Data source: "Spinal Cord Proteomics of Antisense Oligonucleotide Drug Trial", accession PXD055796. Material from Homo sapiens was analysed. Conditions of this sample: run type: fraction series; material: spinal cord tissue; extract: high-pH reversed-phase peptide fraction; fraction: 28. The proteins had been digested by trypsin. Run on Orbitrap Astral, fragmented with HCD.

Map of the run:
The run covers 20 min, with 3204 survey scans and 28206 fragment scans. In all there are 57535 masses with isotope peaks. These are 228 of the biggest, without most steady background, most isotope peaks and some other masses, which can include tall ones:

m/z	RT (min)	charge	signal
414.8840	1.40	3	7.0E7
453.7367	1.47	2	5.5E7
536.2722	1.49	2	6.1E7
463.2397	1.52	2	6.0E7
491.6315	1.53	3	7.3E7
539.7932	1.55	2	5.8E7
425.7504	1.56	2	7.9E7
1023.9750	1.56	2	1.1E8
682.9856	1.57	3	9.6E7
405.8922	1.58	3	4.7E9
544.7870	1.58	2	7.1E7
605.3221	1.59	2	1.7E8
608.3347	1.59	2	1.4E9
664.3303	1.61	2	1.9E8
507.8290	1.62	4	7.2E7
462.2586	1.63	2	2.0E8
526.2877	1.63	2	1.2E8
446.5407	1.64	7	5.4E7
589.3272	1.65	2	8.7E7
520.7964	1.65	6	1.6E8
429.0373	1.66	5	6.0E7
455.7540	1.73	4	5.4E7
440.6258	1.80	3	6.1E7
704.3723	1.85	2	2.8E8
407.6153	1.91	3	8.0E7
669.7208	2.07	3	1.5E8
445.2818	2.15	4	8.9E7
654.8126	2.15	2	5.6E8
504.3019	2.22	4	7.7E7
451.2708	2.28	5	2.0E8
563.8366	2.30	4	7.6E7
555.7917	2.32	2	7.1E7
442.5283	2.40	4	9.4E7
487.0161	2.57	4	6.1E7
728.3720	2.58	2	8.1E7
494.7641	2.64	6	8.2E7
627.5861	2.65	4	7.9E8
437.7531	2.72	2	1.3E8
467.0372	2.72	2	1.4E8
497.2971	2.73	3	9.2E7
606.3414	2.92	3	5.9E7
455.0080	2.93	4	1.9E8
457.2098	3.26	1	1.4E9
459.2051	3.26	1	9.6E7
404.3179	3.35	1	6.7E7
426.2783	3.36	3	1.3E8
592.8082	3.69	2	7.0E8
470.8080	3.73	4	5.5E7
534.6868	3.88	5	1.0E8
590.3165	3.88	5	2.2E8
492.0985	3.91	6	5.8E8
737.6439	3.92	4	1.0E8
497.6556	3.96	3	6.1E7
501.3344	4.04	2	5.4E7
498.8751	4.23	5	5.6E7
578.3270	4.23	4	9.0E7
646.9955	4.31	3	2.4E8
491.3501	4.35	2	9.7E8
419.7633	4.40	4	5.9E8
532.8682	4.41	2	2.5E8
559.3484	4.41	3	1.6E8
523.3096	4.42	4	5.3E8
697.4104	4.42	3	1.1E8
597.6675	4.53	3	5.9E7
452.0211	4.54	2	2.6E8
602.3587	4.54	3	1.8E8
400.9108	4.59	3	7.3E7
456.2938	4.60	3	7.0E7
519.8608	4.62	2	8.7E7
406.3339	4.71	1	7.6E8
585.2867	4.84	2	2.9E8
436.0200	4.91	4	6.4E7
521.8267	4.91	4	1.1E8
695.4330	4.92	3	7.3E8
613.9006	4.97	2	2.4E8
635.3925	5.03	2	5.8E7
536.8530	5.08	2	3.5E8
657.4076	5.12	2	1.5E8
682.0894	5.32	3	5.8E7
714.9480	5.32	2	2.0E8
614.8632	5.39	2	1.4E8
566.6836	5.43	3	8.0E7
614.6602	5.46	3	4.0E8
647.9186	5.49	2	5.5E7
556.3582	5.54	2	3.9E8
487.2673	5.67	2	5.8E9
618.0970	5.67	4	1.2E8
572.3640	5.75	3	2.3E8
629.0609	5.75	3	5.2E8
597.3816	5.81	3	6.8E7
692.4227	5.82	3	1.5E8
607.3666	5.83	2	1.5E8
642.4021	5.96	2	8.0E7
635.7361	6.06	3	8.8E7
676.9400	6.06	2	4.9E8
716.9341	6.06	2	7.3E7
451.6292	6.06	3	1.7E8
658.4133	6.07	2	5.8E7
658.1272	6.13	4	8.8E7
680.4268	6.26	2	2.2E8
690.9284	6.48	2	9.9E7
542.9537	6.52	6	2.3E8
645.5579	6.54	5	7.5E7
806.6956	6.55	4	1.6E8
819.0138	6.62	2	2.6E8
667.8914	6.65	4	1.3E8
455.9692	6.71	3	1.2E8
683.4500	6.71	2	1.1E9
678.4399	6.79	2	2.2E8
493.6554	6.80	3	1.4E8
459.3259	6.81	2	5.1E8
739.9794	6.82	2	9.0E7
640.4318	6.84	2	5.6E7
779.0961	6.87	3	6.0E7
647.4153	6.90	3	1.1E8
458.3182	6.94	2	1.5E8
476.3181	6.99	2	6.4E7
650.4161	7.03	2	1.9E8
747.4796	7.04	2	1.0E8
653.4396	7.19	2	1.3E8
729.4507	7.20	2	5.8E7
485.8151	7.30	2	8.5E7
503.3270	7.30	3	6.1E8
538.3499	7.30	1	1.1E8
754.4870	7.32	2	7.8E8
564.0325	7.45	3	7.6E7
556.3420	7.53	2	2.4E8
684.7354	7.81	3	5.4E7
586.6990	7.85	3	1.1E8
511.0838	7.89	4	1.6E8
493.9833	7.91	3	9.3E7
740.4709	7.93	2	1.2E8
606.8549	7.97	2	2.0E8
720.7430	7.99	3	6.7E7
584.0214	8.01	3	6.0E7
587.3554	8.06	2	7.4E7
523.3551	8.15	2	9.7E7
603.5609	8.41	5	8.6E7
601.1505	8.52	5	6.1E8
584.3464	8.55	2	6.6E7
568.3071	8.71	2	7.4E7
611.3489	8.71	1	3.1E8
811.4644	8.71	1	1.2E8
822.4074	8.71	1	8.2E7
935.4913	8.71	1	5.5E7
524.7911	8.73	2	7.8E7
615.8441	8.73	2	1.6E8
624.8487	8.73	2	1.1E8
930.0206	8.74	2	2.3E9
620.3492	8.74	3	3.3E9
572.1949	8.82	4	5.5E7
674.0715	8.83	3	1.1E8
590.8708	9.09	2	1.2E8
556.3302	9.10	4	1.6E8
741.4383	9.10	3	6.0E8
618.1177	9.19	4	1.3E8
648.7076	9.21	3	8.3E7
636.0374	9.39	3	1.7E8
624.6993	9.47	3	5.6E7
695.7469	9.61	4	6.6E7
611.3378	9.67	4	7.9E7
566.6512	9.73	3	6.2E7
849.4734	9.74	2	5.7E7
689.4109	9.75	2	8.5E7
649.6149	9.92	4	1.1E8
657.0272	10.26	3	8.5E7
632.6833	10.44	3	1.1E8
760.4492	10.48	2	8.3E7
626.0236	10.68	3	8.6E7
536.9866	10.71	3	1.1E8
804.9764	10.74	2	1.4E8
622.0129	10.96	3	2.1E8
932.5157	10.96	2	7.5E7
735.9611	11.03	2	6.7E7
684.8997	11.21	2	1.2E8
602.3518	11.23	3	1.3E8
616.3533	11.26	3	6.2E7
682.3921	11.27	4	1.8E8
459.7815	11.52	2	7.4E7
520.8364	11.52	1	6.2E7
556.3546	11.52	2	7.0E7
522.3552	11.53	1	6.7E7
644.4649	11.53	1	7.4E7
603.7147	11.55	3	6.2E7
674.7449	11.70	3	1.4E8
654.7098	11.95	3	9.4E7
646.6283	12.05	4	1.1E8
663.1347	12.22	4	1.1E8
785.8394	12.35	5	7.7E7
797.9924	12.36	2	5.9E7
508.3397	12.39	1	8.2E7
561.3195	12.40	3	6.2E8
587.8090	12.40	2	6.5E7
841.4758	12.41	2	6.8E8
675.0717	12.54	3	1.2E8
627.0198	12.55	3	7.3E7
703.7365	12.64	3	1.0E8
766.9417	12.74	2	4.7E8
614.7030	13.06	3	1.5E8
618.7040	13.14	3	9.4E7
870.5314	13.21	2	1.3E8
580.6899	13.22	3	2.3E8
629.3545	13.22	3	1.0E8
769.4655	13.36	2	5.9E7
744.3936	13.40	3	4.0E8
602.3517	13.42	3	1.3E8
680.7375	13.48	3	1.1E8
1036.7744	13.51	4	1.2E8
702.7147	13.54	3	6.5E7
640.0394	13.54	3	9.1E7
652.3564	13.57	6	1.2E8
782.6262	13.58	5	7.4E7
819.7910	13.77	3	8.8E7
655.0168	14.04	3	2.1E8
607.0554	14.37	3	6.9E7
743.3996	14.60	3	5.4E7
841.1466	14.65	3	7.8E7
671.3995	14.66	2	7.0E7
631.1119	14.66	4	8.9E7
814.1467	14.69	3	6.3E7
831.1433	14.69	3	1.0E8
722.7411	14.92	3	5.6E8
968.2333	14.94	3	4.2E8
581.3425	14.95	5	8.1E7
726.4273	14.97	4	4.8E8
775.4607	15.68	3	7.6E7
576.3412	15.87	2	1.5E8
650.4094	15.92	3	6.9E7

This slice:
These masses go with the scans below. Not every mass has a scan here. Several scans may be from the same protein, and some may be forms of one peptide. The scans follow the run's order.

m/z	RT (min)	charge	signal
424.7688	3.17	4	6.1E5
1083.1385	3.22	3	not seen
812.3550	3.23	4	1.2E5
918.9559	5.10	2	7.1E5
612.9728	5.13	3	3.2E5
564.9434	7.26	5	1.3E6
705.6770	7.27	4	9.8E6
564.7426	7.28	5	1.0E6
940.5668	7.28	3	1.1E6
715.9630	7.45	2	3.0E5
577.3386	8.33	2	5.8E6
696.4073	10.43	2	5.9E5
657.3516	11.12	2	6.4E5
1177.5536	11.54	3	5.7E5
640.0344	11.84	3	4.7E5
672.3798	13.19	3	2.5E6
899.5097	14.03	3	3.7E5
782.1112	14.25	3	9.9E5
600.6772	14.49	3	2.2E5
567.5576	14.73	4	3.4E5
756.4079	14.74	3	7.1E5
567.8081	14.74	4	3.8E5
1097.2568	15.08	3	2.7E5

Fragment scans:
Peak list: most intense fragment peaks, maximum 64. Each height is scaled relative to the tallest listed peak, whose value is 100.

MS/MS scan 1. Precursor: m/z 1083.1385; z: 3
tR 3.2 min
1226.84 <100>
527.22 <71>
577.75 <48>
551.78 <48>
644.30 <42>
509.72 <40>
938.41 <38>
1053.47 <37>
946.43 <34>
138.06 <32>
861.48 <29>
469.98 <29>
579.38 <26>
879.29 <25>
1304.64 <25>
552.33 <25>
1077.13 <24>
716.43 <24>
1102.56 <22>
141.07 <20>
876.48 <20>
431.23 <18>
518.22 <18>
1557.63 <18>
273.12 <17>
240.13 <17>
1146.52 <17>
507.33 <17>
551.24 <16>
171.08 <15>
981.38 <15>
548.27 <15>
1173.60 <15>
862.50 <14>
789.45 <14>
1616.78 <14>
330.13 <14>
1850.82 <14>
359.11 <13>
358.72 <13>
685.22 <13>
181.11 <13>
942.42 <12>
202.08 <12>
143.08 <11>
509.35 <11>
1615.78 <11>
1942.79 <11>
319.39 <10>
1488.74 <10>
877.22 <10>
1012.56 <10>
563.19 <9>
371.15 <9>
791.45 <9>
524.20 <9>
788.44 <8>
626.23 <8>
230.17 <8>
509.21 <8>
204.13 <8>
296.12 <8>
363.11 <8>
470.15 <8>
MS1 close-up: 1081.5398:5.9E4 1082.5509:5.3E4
Labelled peaks:
579.38,y3 +AGK(tmtpro)
716.43,y4 +H
358.72,y4²⁺
1102.56,y7 +PC(cam)E
551.78,y7²⁺
1488.74,y11
1850.82,y14 +C(cam)AM
938.41,b6
1077.13,prec-NH3³⁺
Candidates, best first: {"(tmtpro)-GADC(cam)TEDVDEC(cam)AMANSNPC(cam)EHAGK(tmtpro) as its M+1 isotope": "70%"}

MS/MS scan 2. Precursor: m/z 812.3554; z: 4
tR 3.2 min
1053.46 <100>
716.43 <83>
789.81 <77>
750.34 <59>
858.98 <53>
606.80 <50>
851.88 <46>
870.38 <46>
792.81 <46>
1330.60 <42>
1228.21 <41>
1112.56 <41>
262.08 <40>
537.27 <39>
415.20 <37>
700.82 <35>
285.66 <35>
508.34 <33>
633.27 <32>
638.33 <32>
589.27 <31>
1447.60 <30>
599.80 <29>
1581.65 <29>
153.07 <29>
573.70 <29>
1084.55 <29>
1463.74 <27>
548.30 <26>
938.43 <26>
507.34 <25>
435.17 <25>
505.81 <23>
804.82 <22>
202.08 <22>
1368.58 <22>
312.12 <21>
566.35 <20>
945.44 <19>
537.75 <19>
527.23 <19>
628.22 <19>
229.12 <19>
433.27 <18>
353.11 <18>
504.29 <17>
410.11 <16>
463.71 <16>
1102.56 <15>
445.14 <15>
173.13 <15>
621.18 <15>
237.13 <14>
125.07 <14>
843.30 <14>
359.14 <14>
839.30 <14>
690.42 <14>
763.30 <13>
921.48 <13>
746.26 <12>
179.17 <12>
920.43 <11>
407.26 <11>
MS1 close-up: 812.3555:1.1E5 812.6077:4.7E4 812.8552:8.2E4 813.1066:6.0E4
Labelled peaks:
508.34,y2 +GK(tmtpro)
716.43,y4 +HA
1102.56,y7 +PC(cam)E
433.27,b2 +(tmtpro)-GA
548.30,b3 +D
938.43,b6 +C(cam)TE
1053.46,b7 +D
1084.55,y7-H2O
599.80,y8-H2O²⁺
700.82,y10-NH3²⁺
Candidates, best first: {"(tmtpro)-GADC(cam)TEDVDEC(cam)AMANSNPC(cam)EHAGK(tmtpro)": "90%"}

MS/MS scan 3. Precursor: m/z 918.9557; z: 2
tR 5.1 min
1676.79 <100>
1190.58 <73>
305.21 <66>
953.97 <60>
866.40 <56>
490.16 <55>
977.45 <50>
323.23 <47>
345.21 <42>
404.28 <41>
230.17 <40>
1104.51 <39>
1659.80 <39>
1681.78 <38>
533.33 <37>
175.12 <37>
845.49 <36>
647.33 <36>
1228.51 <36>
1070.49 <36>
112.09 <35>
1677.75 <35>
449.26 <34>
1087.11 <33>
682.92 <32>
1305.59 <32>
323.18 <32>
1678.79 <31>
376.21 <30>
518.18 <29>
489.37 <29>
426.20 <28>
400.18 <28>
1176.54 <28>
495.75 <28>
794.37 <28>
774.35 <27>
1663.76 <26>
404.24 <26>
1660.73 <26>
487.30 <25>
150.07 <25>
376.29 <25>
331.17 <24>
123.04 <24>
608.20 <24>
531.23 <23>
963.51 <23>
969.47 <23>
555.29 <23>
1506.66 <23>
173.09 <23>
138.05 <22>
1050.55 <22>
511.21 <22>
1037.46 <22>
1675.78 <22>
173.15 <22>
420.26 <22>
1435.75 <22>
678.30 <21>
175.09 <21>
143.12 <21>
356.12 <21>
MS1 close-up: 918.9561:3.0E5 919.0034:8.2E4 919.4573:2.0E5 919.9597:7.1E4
Labelled peaks:
175.12,y1 +R
487.30,y4 +QAL
647.33,y5 +C(cam)
1104.51,y9
533.33,b2 +(tmtpro)-LD
1190.58,b8
112.09,imm R-NH3
305.21,cleaved tag
Candidates, best first: {"(tmtpro)-LDEAQEAEC(cam)QALR": "90%"}

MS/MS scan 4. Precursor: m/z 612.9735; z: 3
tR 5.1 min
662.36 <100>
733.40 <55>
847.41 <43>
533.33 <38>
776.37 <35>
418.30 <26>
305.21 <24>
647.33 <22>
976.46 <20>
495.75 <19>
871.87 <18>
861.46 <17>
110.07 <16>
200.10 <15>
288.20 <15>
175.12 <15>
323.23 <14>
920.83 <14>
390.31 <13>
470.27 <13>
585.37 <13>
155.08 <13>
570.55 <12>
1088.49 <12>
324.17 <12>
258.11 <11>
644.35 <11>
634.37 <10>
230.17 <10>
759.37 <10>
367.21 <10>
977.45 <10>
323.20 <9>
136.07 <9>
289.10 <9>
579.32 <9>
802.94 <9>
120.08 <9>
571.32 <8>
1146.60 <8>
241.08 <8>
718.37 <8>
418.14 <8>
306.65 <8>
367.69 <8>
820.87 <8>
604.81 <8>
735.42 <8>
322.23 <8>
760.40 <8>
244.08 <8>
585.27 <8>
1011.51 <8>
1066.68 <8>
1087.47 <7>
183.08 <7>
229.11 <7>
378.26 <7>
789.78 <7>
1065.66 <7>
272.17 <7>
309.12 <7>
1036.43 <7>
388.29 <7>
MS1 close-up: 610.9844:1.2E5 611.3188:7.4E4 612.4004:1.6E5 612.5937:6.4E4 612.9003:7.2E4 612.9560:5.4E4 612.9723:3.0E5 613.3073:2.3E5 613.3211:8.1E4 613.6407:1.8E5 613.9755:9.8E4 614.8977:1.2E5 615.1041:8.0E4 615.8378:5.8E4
Same neutral mass as scan 3, at another charge and at about the same time. Shared peaks include that scan's b2, y1 and y5.
Labelled peaks:
175.12,y1 +R
288.20,y2 +L
647.33,y5 +C(cam)QA
324.17,y5²⁺
776.37,y6 +E
847.41,y7 +A
976.46,y8 +E
418.30,b1 +(tmtpro)-L
533.33,b2 +D
662.36,b3 +E
733.40,b4 +A
861.46,b5 +Q
470.27,y4-NH3
1087.47,y9-NH3
644.35,b3-H2O
390.31,a1
634.37,a3
200.10,internal AQ
258.11,internal QE
289.10,internal C(cam)Q
418.14,internal EC(cam)Q
305.21,cleaved tag
Candidates, best first: {"(tmtpro)-LDEAQEAEC(cam)QALR": "99%"}

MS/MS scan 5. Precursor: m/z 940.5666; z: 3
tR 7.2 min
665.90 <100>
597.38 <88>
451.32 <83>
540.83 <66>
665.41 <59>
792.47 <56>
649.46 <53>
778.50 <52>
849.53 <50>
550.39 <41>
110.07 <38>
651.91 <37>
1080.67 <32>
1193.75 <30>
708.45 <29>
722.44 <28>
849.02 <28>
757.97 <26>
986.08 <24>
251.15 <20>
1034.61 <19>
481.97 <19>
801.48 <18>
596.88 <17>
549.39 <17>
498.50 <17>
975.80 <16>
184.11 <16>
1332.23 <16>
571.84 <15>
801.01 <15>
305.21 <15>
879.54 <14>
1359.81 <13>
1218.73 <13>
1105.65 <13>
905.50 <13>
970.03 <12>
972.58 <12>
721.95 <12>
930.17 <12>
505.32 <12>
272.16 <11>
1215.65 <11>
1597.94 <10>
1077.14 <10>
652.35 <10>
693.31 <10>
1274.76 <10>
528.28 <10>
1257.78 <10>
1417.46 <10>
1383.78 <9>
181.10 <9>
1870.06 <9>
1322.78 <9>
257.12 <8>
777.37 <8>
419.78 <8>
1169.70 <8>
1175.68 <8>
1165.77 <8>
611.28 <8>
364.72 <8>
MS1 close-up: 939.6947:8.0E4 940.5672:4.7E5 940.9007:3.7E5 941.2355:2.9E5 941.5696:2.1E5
Labelled peaks:
451.32,y1 +K(tmtpro)
550.39,y2 +V
649.46,y3 +V
778.50,y4 +E
849.53,y5 +A
1034.61,y7 +GQ
1105.65,y8 +A
1218.73,y9 +L
505.32,b4²⁺
1080.67,b5 +A
540.83,b5²⁺
1193.75,b6 +L
597.38,b6²⁺
665.90,b7²⁺ +H
722.44,b8²⁺ +I
757.97,b9²⁺ +A
801.48,b10²⁺ +S
986.08,b14²⁺
792.47,b10-H2O²⁺
849.02,b11-H2O²⁺
251.15,internal LH
257.12,internal AGQ
272.16,internal IAS
110.07,imm H
305.21,cleaved tag
Candidates, best first: {"(tmtpro)-K(tmtpro)GNTALHIASLAGQAEVVK(tmtpro)": "99%"}

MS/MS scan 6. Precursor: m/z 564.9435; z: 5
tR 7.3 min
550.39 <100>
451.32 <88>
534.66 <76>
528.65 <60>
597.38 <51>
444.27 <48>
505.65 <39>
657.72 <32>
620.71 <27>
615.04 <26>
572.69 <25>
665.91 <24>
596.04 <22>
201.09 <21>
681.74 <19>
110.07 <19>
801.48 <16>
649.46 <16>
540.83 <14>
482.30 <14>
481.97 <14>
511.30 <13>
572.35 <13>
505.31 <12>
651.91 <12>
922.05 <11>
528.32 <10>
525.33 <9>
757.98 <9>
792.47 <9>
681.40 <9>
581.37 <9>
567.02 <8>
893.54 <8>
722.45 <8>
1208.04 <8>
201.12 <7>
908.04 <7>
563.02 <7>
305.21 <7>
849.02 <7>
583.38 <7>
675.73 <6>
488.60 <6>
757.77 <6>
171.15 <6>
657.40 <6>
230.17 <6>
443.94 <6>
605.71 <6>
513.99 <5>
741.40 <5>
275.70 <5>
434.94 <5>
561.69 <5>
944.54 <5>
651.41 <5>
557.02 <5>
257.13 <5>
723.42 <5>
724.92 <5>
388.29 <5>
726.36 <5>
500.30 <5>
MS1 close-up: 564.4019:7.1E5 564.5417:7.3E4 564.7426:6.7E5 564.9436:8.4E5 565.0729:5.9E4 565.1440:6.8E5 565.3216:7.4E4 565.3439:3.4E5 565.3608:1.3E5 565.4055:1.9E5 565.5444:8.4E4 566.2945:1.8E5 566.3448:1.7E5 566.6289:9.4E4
Labelled peaks:
451.32,y1 +K(tmtpro)
550.39,y2 +V
275.70,y2²⁺
649.46,y3 +V
505.31,b4²⁺
540.83,b5²⁺ +A
597.38,b6²⁺ +L
665.91,b7²⁺ +H
444.27,b7³⁺
722.45,b8²⁺ +I
481.97,b8³⁺
757.98,b9²⁺ +A
505.65,b9³⁺
801.48,b10²⁺ +S
534.66,b10³⁺
572.35,b11³⁺ +L
893.54,b12²⁺ +A
596.04,b12³⁺
922.05,b13²⁺ +G
615.04,b13³⁺
657.72,b14³⁺ +Q
681.40,b15³⁺ +A
657.40,b7-NH3²⁺
792.47,b10-H2O²⁺
849.02,b11-H2O²⁺
201.09,internal AE
201.12,internal SL
257.13,internal AGQ
110.07,imm H
305.21,cleaved tag
482.30,b8³⁺ iso1
572.69,b11³⁺ iso1
681.74,b15³⁺ iso1
Candidates, best first: {"(tmtpro)-K(tmtpro)GNTALHIASLAGQAEVVK(tmtpro) as its M+1 isotope": "99%"}

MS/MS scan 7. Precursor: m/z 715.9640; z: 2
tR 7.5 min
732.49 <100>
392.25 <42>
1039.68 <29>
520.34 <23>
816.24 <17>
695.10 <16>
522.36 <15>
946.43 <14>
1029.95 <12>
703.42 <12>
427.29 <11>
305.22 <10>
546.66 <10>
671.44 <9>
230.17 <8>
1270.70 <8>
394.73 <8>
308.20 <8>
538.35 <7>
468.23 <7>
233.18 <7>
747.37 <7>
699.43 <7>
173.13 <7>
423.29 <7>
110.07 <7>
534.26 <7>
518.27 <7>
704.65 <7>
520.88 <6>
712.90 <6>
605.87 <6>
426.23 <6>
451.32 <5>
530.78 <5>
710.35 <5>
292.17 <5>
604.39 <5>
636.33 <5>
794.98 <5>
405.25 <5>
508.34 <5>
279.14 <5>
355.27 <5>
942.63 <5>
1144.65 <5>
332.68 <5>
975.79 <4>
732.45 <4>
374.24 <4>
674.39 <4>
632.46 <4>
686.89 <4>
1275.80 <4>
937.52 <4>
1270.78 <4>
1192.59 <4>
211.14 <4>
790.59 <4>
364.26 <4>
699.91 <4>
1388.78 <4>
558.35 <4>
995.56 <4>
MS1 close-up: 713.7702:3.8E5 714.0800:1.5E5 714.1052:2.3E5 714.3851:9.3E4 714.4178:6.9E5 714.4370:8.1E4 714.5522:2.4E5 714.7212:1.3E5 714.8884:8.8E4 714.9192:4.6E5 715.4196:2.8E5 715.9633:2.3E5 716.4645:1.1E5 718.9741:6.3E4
Labelled peaks:
451.32,y1 +K(tmtpro)
522.36,y2 +A
732.49,y4 +PL
423.29,y5²⁺ +I
942.63,y6 +P
1039.68,y7 +P
520.34,y7²⁺
392.25,b1 +(tmtpro)-S
699.43,b4 +PPI
558.35,a3
671.44,a4
211.14,internal PI
308.20,internal PPI
405.25,internal PPIP
305.22,cleaved tag
Candidates, best first: {"(tmtpro)-SPPIPLAK(tmtpro)": "99%"}

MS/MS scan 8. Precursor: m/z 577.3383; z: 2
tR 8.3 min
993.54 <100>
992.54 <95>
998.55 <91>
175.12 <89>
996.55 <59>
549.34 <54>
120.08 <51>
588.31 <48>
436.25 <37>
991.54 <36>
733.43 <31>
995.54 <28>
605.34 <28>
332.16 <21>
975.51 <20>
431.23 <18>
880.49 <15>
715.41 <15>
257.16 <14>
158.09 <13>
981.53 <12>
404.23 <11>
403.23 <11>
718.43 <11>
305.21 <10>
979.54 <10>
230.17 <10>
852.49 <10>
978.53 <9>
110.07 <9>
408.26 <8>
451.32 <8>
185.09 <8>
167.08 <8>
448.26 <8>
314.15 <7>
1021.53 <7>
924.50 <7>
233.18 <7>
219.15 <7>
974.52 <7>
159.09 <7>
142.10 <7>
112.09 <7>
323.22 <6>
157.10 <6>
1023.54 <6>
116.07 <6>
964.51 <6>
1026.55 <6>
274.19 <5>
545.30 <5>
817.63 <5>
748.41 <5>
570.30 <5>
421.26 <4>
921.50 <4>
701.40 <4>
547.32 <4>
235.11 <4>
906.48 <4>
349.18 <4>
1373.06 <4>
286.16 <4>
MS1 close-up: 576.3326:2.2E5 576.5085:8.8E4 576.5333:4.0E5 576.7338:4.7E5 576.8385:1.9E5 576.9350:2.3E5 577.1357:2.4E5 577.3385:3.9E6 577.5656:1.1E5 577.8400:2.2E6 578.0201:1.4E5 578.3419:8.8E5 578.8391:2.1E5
Labelled peaks:
175.12,y1 +R
274.19,y2 +V
421.26,y3 +F
605.34,y5 +PS
718.43,y6 +L
436.25,b1 +(tmtpro)-M
549.34,b2 +L
733.43,b4 +PS
880.49,b5 +F
158.09,y1-NH3
257.16,y2-NH3
404.23,y3-NH3
588.31,y5-NH3
701.40,y6-NH3
715.41,b4-H2O
408.26,a1
852.49,a5
314.15,internal PSF-H2O
332.16,internal PSF
431.23,internal PSFV
112.09,imm R-NH3
120.08,imm F
305.21,cleaved tag
Candidates, best first: {"(tmtpro)-MLPSFVR": "65%"}

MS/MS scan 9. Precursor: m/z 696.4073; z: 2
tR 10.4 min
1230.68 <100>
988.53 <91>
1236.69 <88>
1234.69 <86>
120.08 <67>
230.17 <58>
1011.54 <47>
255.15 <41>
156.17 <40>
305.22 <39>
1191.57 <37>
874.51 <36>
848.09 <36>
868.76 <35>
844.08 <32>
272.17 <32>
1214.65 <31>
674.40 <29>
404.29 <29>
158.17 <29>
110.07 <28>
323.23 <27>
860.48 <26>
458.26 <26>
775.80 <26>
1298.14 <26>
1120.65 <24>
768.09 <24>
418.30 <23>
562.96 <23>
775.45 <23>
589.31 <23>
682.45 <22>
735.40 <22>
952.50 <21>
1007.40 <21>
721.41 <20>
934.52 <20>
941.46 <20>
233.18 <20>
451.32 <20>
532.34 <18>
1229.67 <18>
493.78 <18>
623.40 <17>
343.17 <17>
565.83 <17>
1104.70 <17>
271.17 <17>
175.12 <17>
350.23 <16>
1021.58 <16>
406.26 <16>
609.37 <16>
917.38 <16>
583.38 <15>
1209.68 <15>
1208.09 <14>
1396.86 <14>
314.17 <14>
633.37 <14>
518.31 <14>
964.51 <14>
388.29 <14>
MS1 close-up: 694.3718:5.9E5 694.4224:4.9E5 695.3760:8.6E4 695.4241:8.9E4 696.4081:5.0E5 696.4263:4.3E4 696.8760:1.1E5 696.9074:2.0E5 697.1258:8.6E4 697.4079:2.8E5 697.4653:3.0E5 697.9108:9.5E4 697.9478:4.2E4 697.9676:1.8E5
Labelled peaks:
175.12,y1 +R
272.17,y2 +P
518.31,y4 +FV
674.40,y6 +GV
860.48,y7 +W
988.53,y8 +Q
404.29,b1 +(tmtpro)-V
532.34,b2 +Q
775.45,b4 +WG
874.51,b5 +V
1021.58,b6 +F
1120.65,b7 +V
255.15,y2-NH3
343.17,internal WGV
120.08,imm F
305.22,cleaved tag
Candidates, best first: {"(tmtpro)-VQWGVFVPR": "99%"}

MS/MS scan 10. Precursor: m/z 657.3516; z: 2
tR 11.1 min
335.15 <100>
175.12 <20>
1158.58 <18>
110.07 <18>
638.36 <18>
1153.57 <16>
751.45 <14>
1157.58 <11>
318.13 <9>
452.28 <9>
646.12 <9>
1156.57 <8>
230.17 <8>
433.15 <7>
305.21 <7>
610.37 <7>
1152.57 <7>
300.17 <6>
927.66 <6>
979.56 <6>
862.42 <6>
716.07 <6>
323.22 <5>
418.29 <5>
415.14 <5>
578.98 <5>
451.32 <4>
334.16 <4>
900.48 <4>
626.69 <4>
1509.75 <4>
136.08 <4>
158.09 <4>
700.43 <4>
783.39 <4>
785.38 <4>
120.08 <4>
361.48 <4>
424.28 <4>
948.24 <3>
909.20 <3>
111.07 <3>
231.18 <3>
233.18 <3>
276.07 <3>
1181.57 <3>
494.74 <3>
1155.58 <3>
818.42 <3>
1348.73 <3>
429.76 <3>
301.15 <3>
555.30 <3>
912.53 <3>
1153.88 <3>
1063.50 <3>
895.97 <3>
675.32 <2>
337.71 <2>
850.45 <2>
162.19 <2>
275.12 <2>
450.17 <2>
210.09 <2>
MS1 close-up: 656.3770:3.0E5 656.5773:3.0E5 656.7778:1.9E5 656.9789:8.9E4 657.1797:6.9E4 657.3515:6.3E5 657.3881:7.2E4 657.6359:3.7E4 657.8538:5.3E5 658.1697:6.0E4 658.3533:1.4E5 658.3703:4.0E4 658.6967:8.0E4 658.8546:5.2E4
Labelled peaks:
175.12,y1 +R
335.15,y2 +C(cam)
450.17,y3 +D
862.42,y6 +WLI
452.28,b1 +(tmtpro)-F
638.36,b2 +W
751.45,b3 +L
979.56,b5 +ID
158.09,y1-NH3
318.13,y2-NH3
433.15,y3-NH3
424.28,a1
610.37,a2
300.17,internal WL
120.08,imm F
305.21,cleaved tag
Candidates, best first: {"(tmtpro)-FWLIDC(cam)R": "99%"}

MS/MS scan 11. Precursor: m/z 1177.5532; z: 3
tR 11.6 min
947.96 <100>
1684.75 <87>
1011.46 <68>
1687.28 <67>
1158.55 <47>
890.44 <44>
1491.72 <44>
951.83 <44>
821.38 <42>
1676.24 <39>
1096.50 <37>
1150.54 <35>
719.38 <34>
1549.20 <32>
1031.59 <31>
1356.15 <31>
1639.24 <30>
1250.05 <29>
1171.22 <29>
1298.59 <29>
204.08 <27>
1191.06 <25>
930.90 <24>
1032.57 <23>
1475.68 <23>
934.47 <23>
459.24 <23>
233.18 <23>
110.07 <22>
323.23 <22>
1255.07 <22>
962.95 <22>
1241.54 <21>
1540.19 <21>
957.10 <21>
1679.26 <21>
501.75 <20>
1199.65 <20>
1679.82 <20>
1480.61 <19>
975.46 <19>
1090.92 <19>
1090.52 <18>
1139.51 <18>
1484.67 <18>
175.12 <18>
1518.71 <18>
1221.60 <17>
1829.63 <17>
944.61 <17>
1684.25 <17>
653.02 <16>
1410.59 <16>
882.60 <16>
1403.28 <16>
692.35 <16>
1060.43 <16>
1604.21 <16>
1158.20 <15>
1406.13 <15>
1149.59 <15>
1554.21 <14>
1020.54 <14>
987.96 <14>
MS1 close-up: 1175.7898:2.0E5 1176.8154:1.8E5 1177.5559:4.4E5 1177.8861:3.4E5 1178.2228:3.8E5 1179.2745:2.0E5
Labelled peaks:
175.12,y1 +R
719.38,y7
890.44,y16²⁺
947.96,y17²⁺ +D
1255.07,y22²⁺
1298.59,y23²⁺ +S
692.35,b3 +(tmtpro)-EEE
821.38,b4 +E
934.47,b5 +I
1150.54,b7 +SE
1011.46,b14²⁺
1250.05,b18²⁺
1406.13,b21²⁺ +QLA
459.24,y4-NH3
1491.72,y14-NH3
1475.68,y26-NH3²⁺
1540.19,y27-NH3²⁺
1241.54,b18-NH3²⁺
1518.71,b24-H2O²⁺
1171.22,prec-H2O³⁺
Candidates, best first: {"(tmtpro)-EEEEISELQEDDRDQFSDQLASVGMLGR as its M+1 isotope": "90%"}

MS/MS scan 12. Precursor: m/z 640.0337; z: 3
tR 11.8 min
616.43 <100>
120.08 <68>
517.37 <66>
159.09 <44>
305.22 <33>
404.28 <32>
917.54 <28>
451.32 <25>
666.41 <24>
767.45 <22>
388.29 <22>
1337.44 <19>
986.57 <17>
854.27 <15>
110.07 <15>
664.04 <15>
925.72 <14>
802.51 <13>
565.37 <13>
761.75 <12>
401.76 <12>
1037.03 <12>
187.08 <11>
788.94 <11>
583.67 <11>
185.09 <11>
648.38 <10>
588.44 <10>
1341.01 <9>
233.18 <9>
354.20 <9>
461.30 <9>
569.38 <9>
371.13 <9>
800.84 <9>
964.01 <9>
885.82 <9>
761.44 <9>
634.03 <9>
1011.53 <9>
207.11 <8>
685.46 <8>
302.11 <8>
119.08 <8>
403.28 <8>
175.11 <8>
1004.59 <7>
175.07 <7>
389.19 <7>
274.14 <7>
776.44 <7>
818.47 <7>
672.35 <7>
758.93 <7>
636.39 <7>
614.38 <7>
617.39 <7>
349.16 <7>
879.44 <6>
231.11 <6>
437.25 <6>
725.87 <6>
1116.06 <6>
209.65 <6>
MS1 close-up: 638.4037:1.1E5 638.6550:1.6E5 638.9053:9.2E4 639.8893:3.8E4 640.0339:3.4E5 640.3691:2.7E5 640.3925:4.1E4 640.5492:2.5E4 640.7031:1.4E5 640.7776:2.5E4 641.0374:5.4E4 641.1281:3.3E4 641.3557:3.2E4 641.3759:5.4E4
Labelled peaks:
451.32,y1 +K(tmtpro)
565.37,y2 +N
666.41,y3 +T
767.45,y4 +T
404.28,b1 +(tmtpro)-V
517.37,b2 +I
616.43,b3 +V
802.51,b4 +W
917.54,b5 +D
986.57,b6-H2O
588.44,a3
634.03,prec-H2O³⁺
302.11,internal WD
120.08,imm F
159.09,imm W
305.22,cleaved tag
Candidates, best first: {"(tmtpro)-VIVWDSFTTNK(tmtpro)": "99%"}

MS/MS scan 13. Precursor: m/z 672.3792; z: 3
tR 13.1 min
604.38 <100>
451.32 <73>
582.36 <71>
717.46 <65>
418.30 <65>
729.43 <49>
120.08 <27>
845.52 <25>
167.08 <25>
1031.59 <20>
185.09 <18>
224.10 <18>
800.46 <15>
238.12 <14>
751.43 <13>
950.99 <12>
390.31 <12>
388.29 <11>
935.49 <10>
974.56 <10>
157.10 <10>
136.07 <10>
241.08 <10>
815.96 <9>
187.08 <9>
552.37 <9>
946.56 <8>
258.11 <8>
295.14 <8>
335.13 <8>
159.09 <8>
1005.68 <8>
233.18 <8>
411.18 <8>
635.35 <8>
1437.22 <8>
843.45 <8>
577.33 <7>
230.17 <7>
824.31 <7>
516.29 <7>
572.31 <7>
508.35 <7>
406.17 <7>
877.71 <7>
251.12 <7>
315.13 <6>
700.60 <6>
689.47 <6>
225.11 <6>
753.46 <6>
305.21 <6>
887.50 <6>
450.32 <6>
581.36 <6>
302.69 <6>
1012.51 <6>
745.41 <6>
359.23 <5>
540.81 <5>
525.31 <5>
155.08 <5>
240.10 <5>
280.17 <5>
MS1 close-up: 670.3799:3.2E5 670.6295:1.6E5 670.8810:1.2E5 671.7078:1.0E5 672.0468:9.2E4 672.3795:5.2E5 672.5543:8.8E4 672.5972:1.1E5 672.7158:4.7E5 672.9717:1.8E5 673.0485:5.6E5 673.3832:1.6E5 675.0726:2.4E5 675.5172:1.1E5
Labelled peaks:
451.32,y1 +K(tmtpro)
582.36,y2 +M
729.43,y3 +F
800.46,y4 +A
887.50,y5 +S
418.30,b1 +(tmtpro)-L
604.38,b2 +W
717.46,b3 +I
845.52,b4 +Q
974.56,b5 +E
1031.59,b6 +G
390.31,a1
689.47,a3
946.56,a5
155.08,internal GP
157.10,internal PS-CO
167.08,internal PS-H2O
185.09,internal PS
240.10,internal QE-H2O
258.11,internal QE
315.13,internal QEG
120.08,imm F
159.09,imm W
305.21,cleaved tag
Candidates, best first: {"(tmtpro)-LWIQEGPSAFMK(tmtpro)": "99%"}

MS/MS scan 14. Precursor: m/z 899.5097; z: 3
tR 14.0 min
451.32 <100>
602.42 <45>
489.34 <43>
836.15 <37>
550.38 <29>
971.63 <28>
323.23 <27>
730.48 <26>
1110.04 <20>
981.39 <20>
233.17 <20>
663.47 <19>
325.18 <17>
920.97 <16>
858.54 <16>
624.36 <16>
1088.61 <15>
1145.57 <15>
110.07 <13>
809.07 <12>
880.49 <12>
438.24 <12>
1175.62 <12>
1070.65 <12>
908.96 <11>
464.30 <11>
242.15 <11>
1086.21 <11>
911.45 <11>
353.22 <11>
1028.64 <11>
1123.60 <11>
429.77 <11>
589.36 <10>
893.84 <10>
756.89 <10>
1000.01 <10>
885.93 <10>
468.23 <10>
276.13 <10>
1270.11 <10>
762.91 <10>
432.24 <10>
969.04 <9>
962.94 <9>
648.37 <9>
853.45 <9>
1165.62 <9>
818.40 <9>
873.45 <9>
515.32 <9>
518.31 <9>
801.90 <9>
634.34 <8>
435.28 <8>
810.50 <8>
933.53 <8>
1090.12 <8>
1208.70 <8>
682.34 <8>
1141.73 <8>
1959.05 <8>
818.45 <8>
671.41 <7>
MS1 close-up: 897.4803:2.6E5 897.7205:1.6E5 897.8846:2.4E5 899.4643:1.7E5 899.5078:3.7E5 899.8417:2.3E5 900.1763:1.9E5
Labelled peaks:
451.32,y1 +K(tmtpro)
550.38,y2 +V
663.47,y3 +L
489.34,b2 +(tmtpro)-AI
602.42,b3 +L
730.48,b4 +Q
858.54,b5 +Q
971.63,b6 +L
1028.64,b7 +G
1141.73,b8 +L
893.84,prec-NH3³⁺
Candidates, best first: {"(tmtpro)-AILQQLGLNSTC(cam)DDSILVK(tmtpro)": "99%"}

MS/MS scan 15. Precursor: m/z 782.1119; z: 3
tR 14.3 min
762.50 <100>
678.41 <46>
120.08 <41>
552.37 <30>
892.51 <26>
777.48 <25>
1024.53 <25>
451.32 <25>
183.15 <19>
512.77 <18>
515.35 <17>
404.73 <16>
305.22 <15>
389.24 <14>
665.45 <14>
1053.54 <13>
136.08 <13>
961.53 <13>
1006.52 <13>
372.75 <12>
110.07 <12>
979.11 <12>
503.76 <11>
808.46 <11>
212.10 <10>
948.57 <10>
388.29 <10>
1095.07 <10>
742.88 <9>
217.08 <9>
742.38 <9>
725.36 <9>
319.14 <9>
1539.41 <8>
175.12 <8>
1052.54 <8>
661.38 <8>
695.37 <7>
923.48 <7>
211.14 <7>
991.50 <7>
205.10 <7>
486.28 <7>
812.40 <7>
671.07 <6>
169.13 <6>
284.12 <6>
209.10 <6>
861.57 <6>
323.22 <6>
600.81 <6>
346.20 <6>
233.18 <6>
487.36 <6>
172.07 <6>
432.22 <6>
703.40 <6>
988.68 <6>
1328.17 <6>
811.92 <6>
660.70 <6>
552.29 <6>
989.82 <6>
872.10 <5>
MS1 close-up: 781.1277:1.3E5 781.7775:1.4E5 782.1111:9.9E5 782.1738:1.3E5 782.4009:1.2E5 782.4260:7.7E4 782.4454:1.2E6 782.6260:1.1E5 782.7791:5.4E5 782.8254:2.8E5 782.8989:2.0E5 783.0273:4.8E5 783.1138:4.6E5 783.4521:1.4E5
Labelled peaks:
451.32,y1 +K(tmtpro)
552.37,y2 +T
665.45,y3 +L
762.50,y4 +P
861.57,y5 +V
515.35,b2 +(tmtpro)-PI
678.41,b3 +Y
777.48,b4 +V
892.51,b5 +D
1052.54,b6 +C(cam)
372.75,y4-H2O²⁺
487.36,a2
172.07,internal GN
183.15,internal PL-CO
205.10,internal FG
211.14,internal PL
319.14,internal FGN
432.22,internal FGNL
120.08,imm F
136.08,imm Y
305.22,cleaved tag
Candidates, best first: {"(tmtpro)-PIYVDC(cam)FGNLVPLTK(tmtpro)": "99%"}

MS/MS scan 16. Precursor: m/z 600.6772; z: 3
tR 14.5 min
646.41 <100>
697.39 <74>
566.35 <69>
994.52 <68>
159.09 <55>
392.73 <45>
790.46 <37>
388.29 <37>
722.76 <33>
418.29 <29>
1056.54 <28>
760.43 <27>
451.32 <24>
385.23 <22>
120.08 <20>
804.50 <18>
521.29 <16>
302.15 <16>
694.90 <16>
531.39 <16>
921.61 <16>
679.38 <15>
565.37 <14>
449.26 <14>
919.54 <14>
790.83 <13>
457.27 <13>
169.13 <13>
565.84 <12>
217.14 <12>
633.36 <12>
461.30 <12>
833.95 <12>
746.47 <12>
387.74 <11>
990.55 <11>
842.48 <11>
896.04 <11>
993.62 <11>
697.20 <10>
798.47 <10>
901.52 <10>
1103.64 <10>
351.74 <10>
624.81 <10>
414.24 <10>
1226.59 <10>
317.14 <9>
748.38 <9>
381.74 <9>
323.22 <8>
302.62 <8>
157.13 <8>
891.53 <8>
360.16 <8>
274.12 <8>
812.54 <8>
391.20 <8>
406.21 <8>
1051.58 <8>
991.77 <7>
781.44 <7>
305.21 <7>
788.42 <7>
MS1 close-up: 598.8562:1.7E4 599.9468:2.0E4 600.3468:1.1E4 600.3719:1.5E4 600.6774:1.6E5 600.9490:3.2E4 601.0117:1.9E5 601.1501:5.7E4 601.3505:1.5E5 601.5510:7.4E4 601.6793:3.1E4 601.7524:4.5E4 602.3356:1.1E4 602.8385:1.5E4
Labelled peaks:
451.32,y1 +K(tmtpro)
566.35,y2 +D
697.39,y3 +M
418.29,b1 +(tmtpro)-L
531.39,b2 +I
646.41,b3 +D
990.55,b6 +WSA
1103.64,b7 +L
679.38,y3-H2O
901.52,b5-H2O
360.16,internal LMD
159.09,imm W
305.21,cleaved tag
Candidates, best first: {"(tmtpro)-LIDWSALMDK(tmtpro)": "99%"}

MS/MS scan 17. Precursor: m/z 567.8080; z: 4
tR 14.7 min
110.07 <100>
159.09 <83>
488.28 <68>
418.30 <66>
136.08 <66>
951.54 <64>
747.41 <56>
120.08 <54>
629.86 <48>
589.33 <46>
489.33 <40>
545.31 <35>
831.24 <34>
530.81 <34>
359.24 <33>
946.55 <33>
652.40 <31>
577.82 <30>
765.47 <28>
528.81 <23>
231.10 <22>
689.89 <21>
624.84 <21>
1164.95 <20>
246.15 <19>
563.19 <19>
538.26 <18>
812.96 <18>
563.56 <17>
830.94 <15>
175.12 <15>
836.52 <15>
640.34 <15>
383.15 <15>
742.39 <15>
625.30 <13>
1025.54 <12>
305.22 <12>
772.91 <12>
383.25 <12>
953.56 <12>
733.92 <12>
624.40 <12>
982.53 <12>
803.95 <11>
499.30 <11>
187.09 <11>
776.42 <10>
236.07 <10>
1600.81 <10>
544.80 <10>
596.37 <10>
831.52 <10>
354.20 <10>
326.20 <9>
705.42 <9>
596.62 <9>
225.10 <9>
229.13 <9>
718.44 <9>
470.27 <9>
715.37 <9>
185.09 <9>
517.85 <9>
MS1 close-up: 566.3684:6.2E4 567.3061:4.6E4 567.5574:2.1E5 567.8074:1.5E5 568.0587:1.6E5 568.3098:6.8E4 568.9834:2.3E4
Labelled peaks:
175.12,y1 +R
246.15,y2 +A
359.24,y3 +L
488.28,y4 +E
589.33,y5 +T
418.30,b1 +(tmtpro)-L
489.33,b2 +A
652.40,b3 +Y
765.47,b4 +I
836.52,b5 +A
951.54,b6 +D
544.80,b7²⁺ +H
629.86,b9²⁺ +LG
229.13,y2-NH3
470.27,y4-H2O
830.94,b12-H2O²⁺
624.40,a3
231.10,internal TE
110.07,imm H
120.08,imm F
136.08,imm Y
159.09,imm W
305.22,cleaved tag
Candidates, best first: {"(tmtpro)-LAYIADHLGFSWTELAR as its M+1 isotope": "99%"}

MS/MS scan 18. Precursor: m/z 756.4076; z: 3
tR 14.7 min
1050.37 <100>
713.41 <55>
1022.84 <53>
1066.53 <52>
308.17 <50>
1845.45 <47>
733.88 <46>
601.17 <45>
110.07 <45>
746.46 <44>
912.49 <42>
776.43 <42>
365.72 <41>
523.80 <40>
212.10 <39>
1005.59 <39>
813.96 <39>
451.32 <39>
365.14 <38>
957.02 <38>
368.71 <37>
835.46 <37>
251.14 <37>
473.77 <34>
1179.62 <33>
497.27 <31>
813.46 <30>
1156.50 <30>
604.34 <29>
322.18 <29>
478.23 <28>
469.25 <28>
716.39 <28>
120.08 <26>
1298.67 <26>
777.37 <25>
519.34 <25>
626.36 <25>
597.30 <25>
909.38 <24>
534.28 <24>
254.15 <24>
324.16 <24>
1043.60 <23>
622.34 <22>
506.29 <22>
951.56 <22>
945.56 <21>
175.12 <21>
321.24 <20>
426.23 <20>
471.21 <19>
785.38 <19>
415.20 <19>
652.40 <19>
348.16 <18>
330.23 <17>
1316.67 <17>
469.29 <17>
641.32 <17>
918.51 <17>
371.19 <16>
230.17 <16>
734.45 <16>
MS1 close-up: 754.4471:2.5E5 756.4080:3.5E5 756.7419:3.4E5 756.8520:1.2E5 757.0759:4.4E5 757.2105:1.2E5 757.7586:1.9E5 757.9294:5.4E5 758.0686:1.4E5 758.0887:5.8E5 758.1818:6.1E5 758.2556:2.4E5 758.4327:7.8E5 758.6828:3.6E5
Labelled peaks:
175.12,y1 +R
1066.53,y9
1179.62,y10 +L
1316.67,y11 +H
652.40,b3 +(tmtpro)-LAY
951.56,b6 +IAD
1298.67,y11-H2O
110.07,imm H
120.08,imm F
Candidates, best first: {"(tmtpro)-LAYIADHLGFSWTELAR": "90%"}

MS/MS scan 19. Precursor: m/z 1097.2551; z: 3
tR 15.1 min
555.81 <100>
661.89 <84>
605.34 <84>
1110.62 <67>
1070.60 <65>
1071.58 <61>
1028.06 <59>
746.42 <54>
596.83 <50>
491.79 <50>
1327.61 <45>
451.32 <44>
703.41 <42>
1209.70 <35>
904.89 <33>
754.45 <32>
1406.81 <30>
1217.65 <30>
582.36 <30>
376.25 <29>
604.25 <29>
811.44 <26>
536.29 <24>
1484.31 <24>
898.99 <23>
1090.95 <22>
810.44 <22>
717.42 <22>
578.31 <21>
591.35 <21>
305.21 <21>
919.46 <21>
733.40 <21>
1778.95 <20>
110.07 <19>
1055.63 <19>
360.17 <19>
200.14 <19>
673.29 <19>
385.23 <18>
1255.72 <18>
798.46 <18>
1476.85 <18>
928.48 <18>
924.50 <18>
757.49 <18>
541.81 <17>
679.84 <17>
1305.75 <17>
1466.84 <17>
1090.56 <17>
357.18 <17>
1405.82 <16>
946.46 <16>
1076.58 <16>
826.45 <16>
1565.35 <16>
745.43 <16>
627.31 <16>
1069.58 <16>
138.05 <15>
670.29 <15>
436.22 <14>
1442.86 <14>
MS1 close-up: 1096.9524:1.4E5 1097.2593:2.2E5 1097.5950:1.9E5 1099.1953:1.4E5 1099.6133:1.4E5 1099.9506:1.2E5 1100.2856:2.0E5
Labelled peaks:
451.32,y1 +K(tmtpro)
582.36,y2 +M
745.43,y3 +Y
1070.60,y6 +PLD
1217.65,y7 +F
376.25,b1 +(tmtpro)-A
754.45,b4 +QLH
491.79,b6²⁺ +LD
1110.62,b7 +Q
555.81,b7²⁺
1209.70,b8 +V
605.34,b8²⁺
661.89,b9²⁺ +L
596.83,b8-NH3²⁺
1305.75,b9-NH3
1405.82,b10-H2O
1406.81,b10-NH3
703.41,b10-H2O²⁺
357.18,internal LDQ
110.07,imm H
305.21,cleaved tag
Candidates, best first: {"(tmtpro)-AQLHLDQVLTSPFNTTFPLDYMK(tmtpro) as its M+2 isotope": "50%", "(tmtpro)-AQLHLDQVLTSPFN(deam)TTFPLDYMK(tmtpro) as its M+1 isotope": "50%"}

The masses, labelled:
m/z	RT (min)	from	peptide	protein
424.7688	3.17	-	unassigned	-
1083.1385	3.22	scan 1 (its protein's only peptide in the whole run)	(tmtpro)-GADC(cam)TEDVDEC(cam)AMANSNPC(cam)EHAGK(tmtpro) as its M+1 isotope (uncertain)	NOTCH2, if the peptide is right (rests on one peptide)
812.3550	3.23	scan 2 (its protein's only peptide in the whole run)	(tmtpro)-GADC(cam)TEDVDEC(cam)AMANSNPC(cam)EHAGK(tmtpro)	NOTCH2 (rests on one peptide)
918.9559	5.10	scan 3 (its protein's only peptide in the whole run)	(tmtpro)-LDEAQEAEC(cam)QALR	TAOK3 (rests on one peptide)
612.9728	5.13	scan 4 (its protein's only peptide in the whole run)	(tmtpro)-LDEAQEAEC(cam)QALR	TAOK3 (rests on one peptide)
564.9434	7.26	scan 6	(tmtpro)-K(tmtpro)GNTALHIASLAGQAEVVK(tmtpro) as its M+1 isotope	ANK2 (or a close relative)
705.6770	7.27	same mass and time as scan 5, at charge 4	(tmtpro)-K(tmtpro)GNTALHIASLAGQAEVVK(tmtpro)	ANK2 (or a close relative)
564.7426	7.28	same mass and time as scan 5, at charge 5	(tmtpro)-K(tmtpro)GNTALHIASLAGQAEVVK(tmtpro)	ANK2 (or a close relative)
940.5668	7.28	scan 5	(tmtpro)-K(tmtpro)GNTALHIASLAGQAEVVK(tmtpro)	ANK2 (or a close relative)
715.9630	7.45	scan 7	(tmtpro)-SPPIPLAK(tmtpro)	PDIA4
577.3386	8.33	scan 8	(tmtpro)-MLPSFVR (uncertain)	HK1, if the peptide is right
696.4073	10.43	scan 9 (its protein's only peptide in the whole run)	(tmtpro)-VQWGVFVPR	WDR75 (rests on one peptide)
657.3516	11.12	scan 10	(tmtpro)-FWLIDC(cam)R	ANK2
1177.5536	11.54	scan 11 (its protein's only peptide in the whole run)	(tmtpro)-EEEEISELQEDDRDQFSDQLASVGMLGR as its M+1 isotope	XPO4 (rests on one peptide)
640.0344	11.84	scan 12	(tmtpro)-VIVWDSFTTNK(tmtpro)	GNB5
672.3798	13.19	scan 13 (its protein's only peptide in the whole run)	(tmtpro)-LWIQEGPSAFMK(tmtpro)	SLC25A18 (rests on one peptide)
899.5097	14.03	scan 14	(tmtpro)-AILQQLGLNSTC(cam)DDSILVK(tmtpro)	HK1
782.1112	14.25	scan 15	(tmtpro)-PIYVDC(cam)FGNLVPLTK(tmtpro)	ANK2
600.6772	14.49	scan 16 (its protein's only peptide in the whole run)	(tmtpro)-LIDWSALMDK(tmtpro)	PKN2 (rests on one peptide)
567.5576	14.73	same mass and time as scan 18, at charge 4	(tmtpro)-LAYIADHLGFSWTELAR	ANK2
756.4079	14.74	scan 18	(tmtpro)-LAYIADHLGFSWTELAR	ANK2
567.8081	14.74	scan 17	(tmtpro)-LAYIADHLGFSWTELAR as its M+1 isotope	ANK2
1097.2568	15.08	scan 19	(tmtpro)-AQLHLDQVLTSPFNTTFPLDYMK(tmtpro) as its M+2 isotope (uncertain)	ANK2

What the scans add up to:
- Scans 5, 6, 10, 15, 17, 18 and 19: 5 peptides of Ankyrin-2 (ANK2, Q01484). These scans cover residues 96-114, 1299-1305, 1380-1394, 2162-2184 and 3573-3589 of its 3957 residues. 1 of the peptides could also come from a close relative.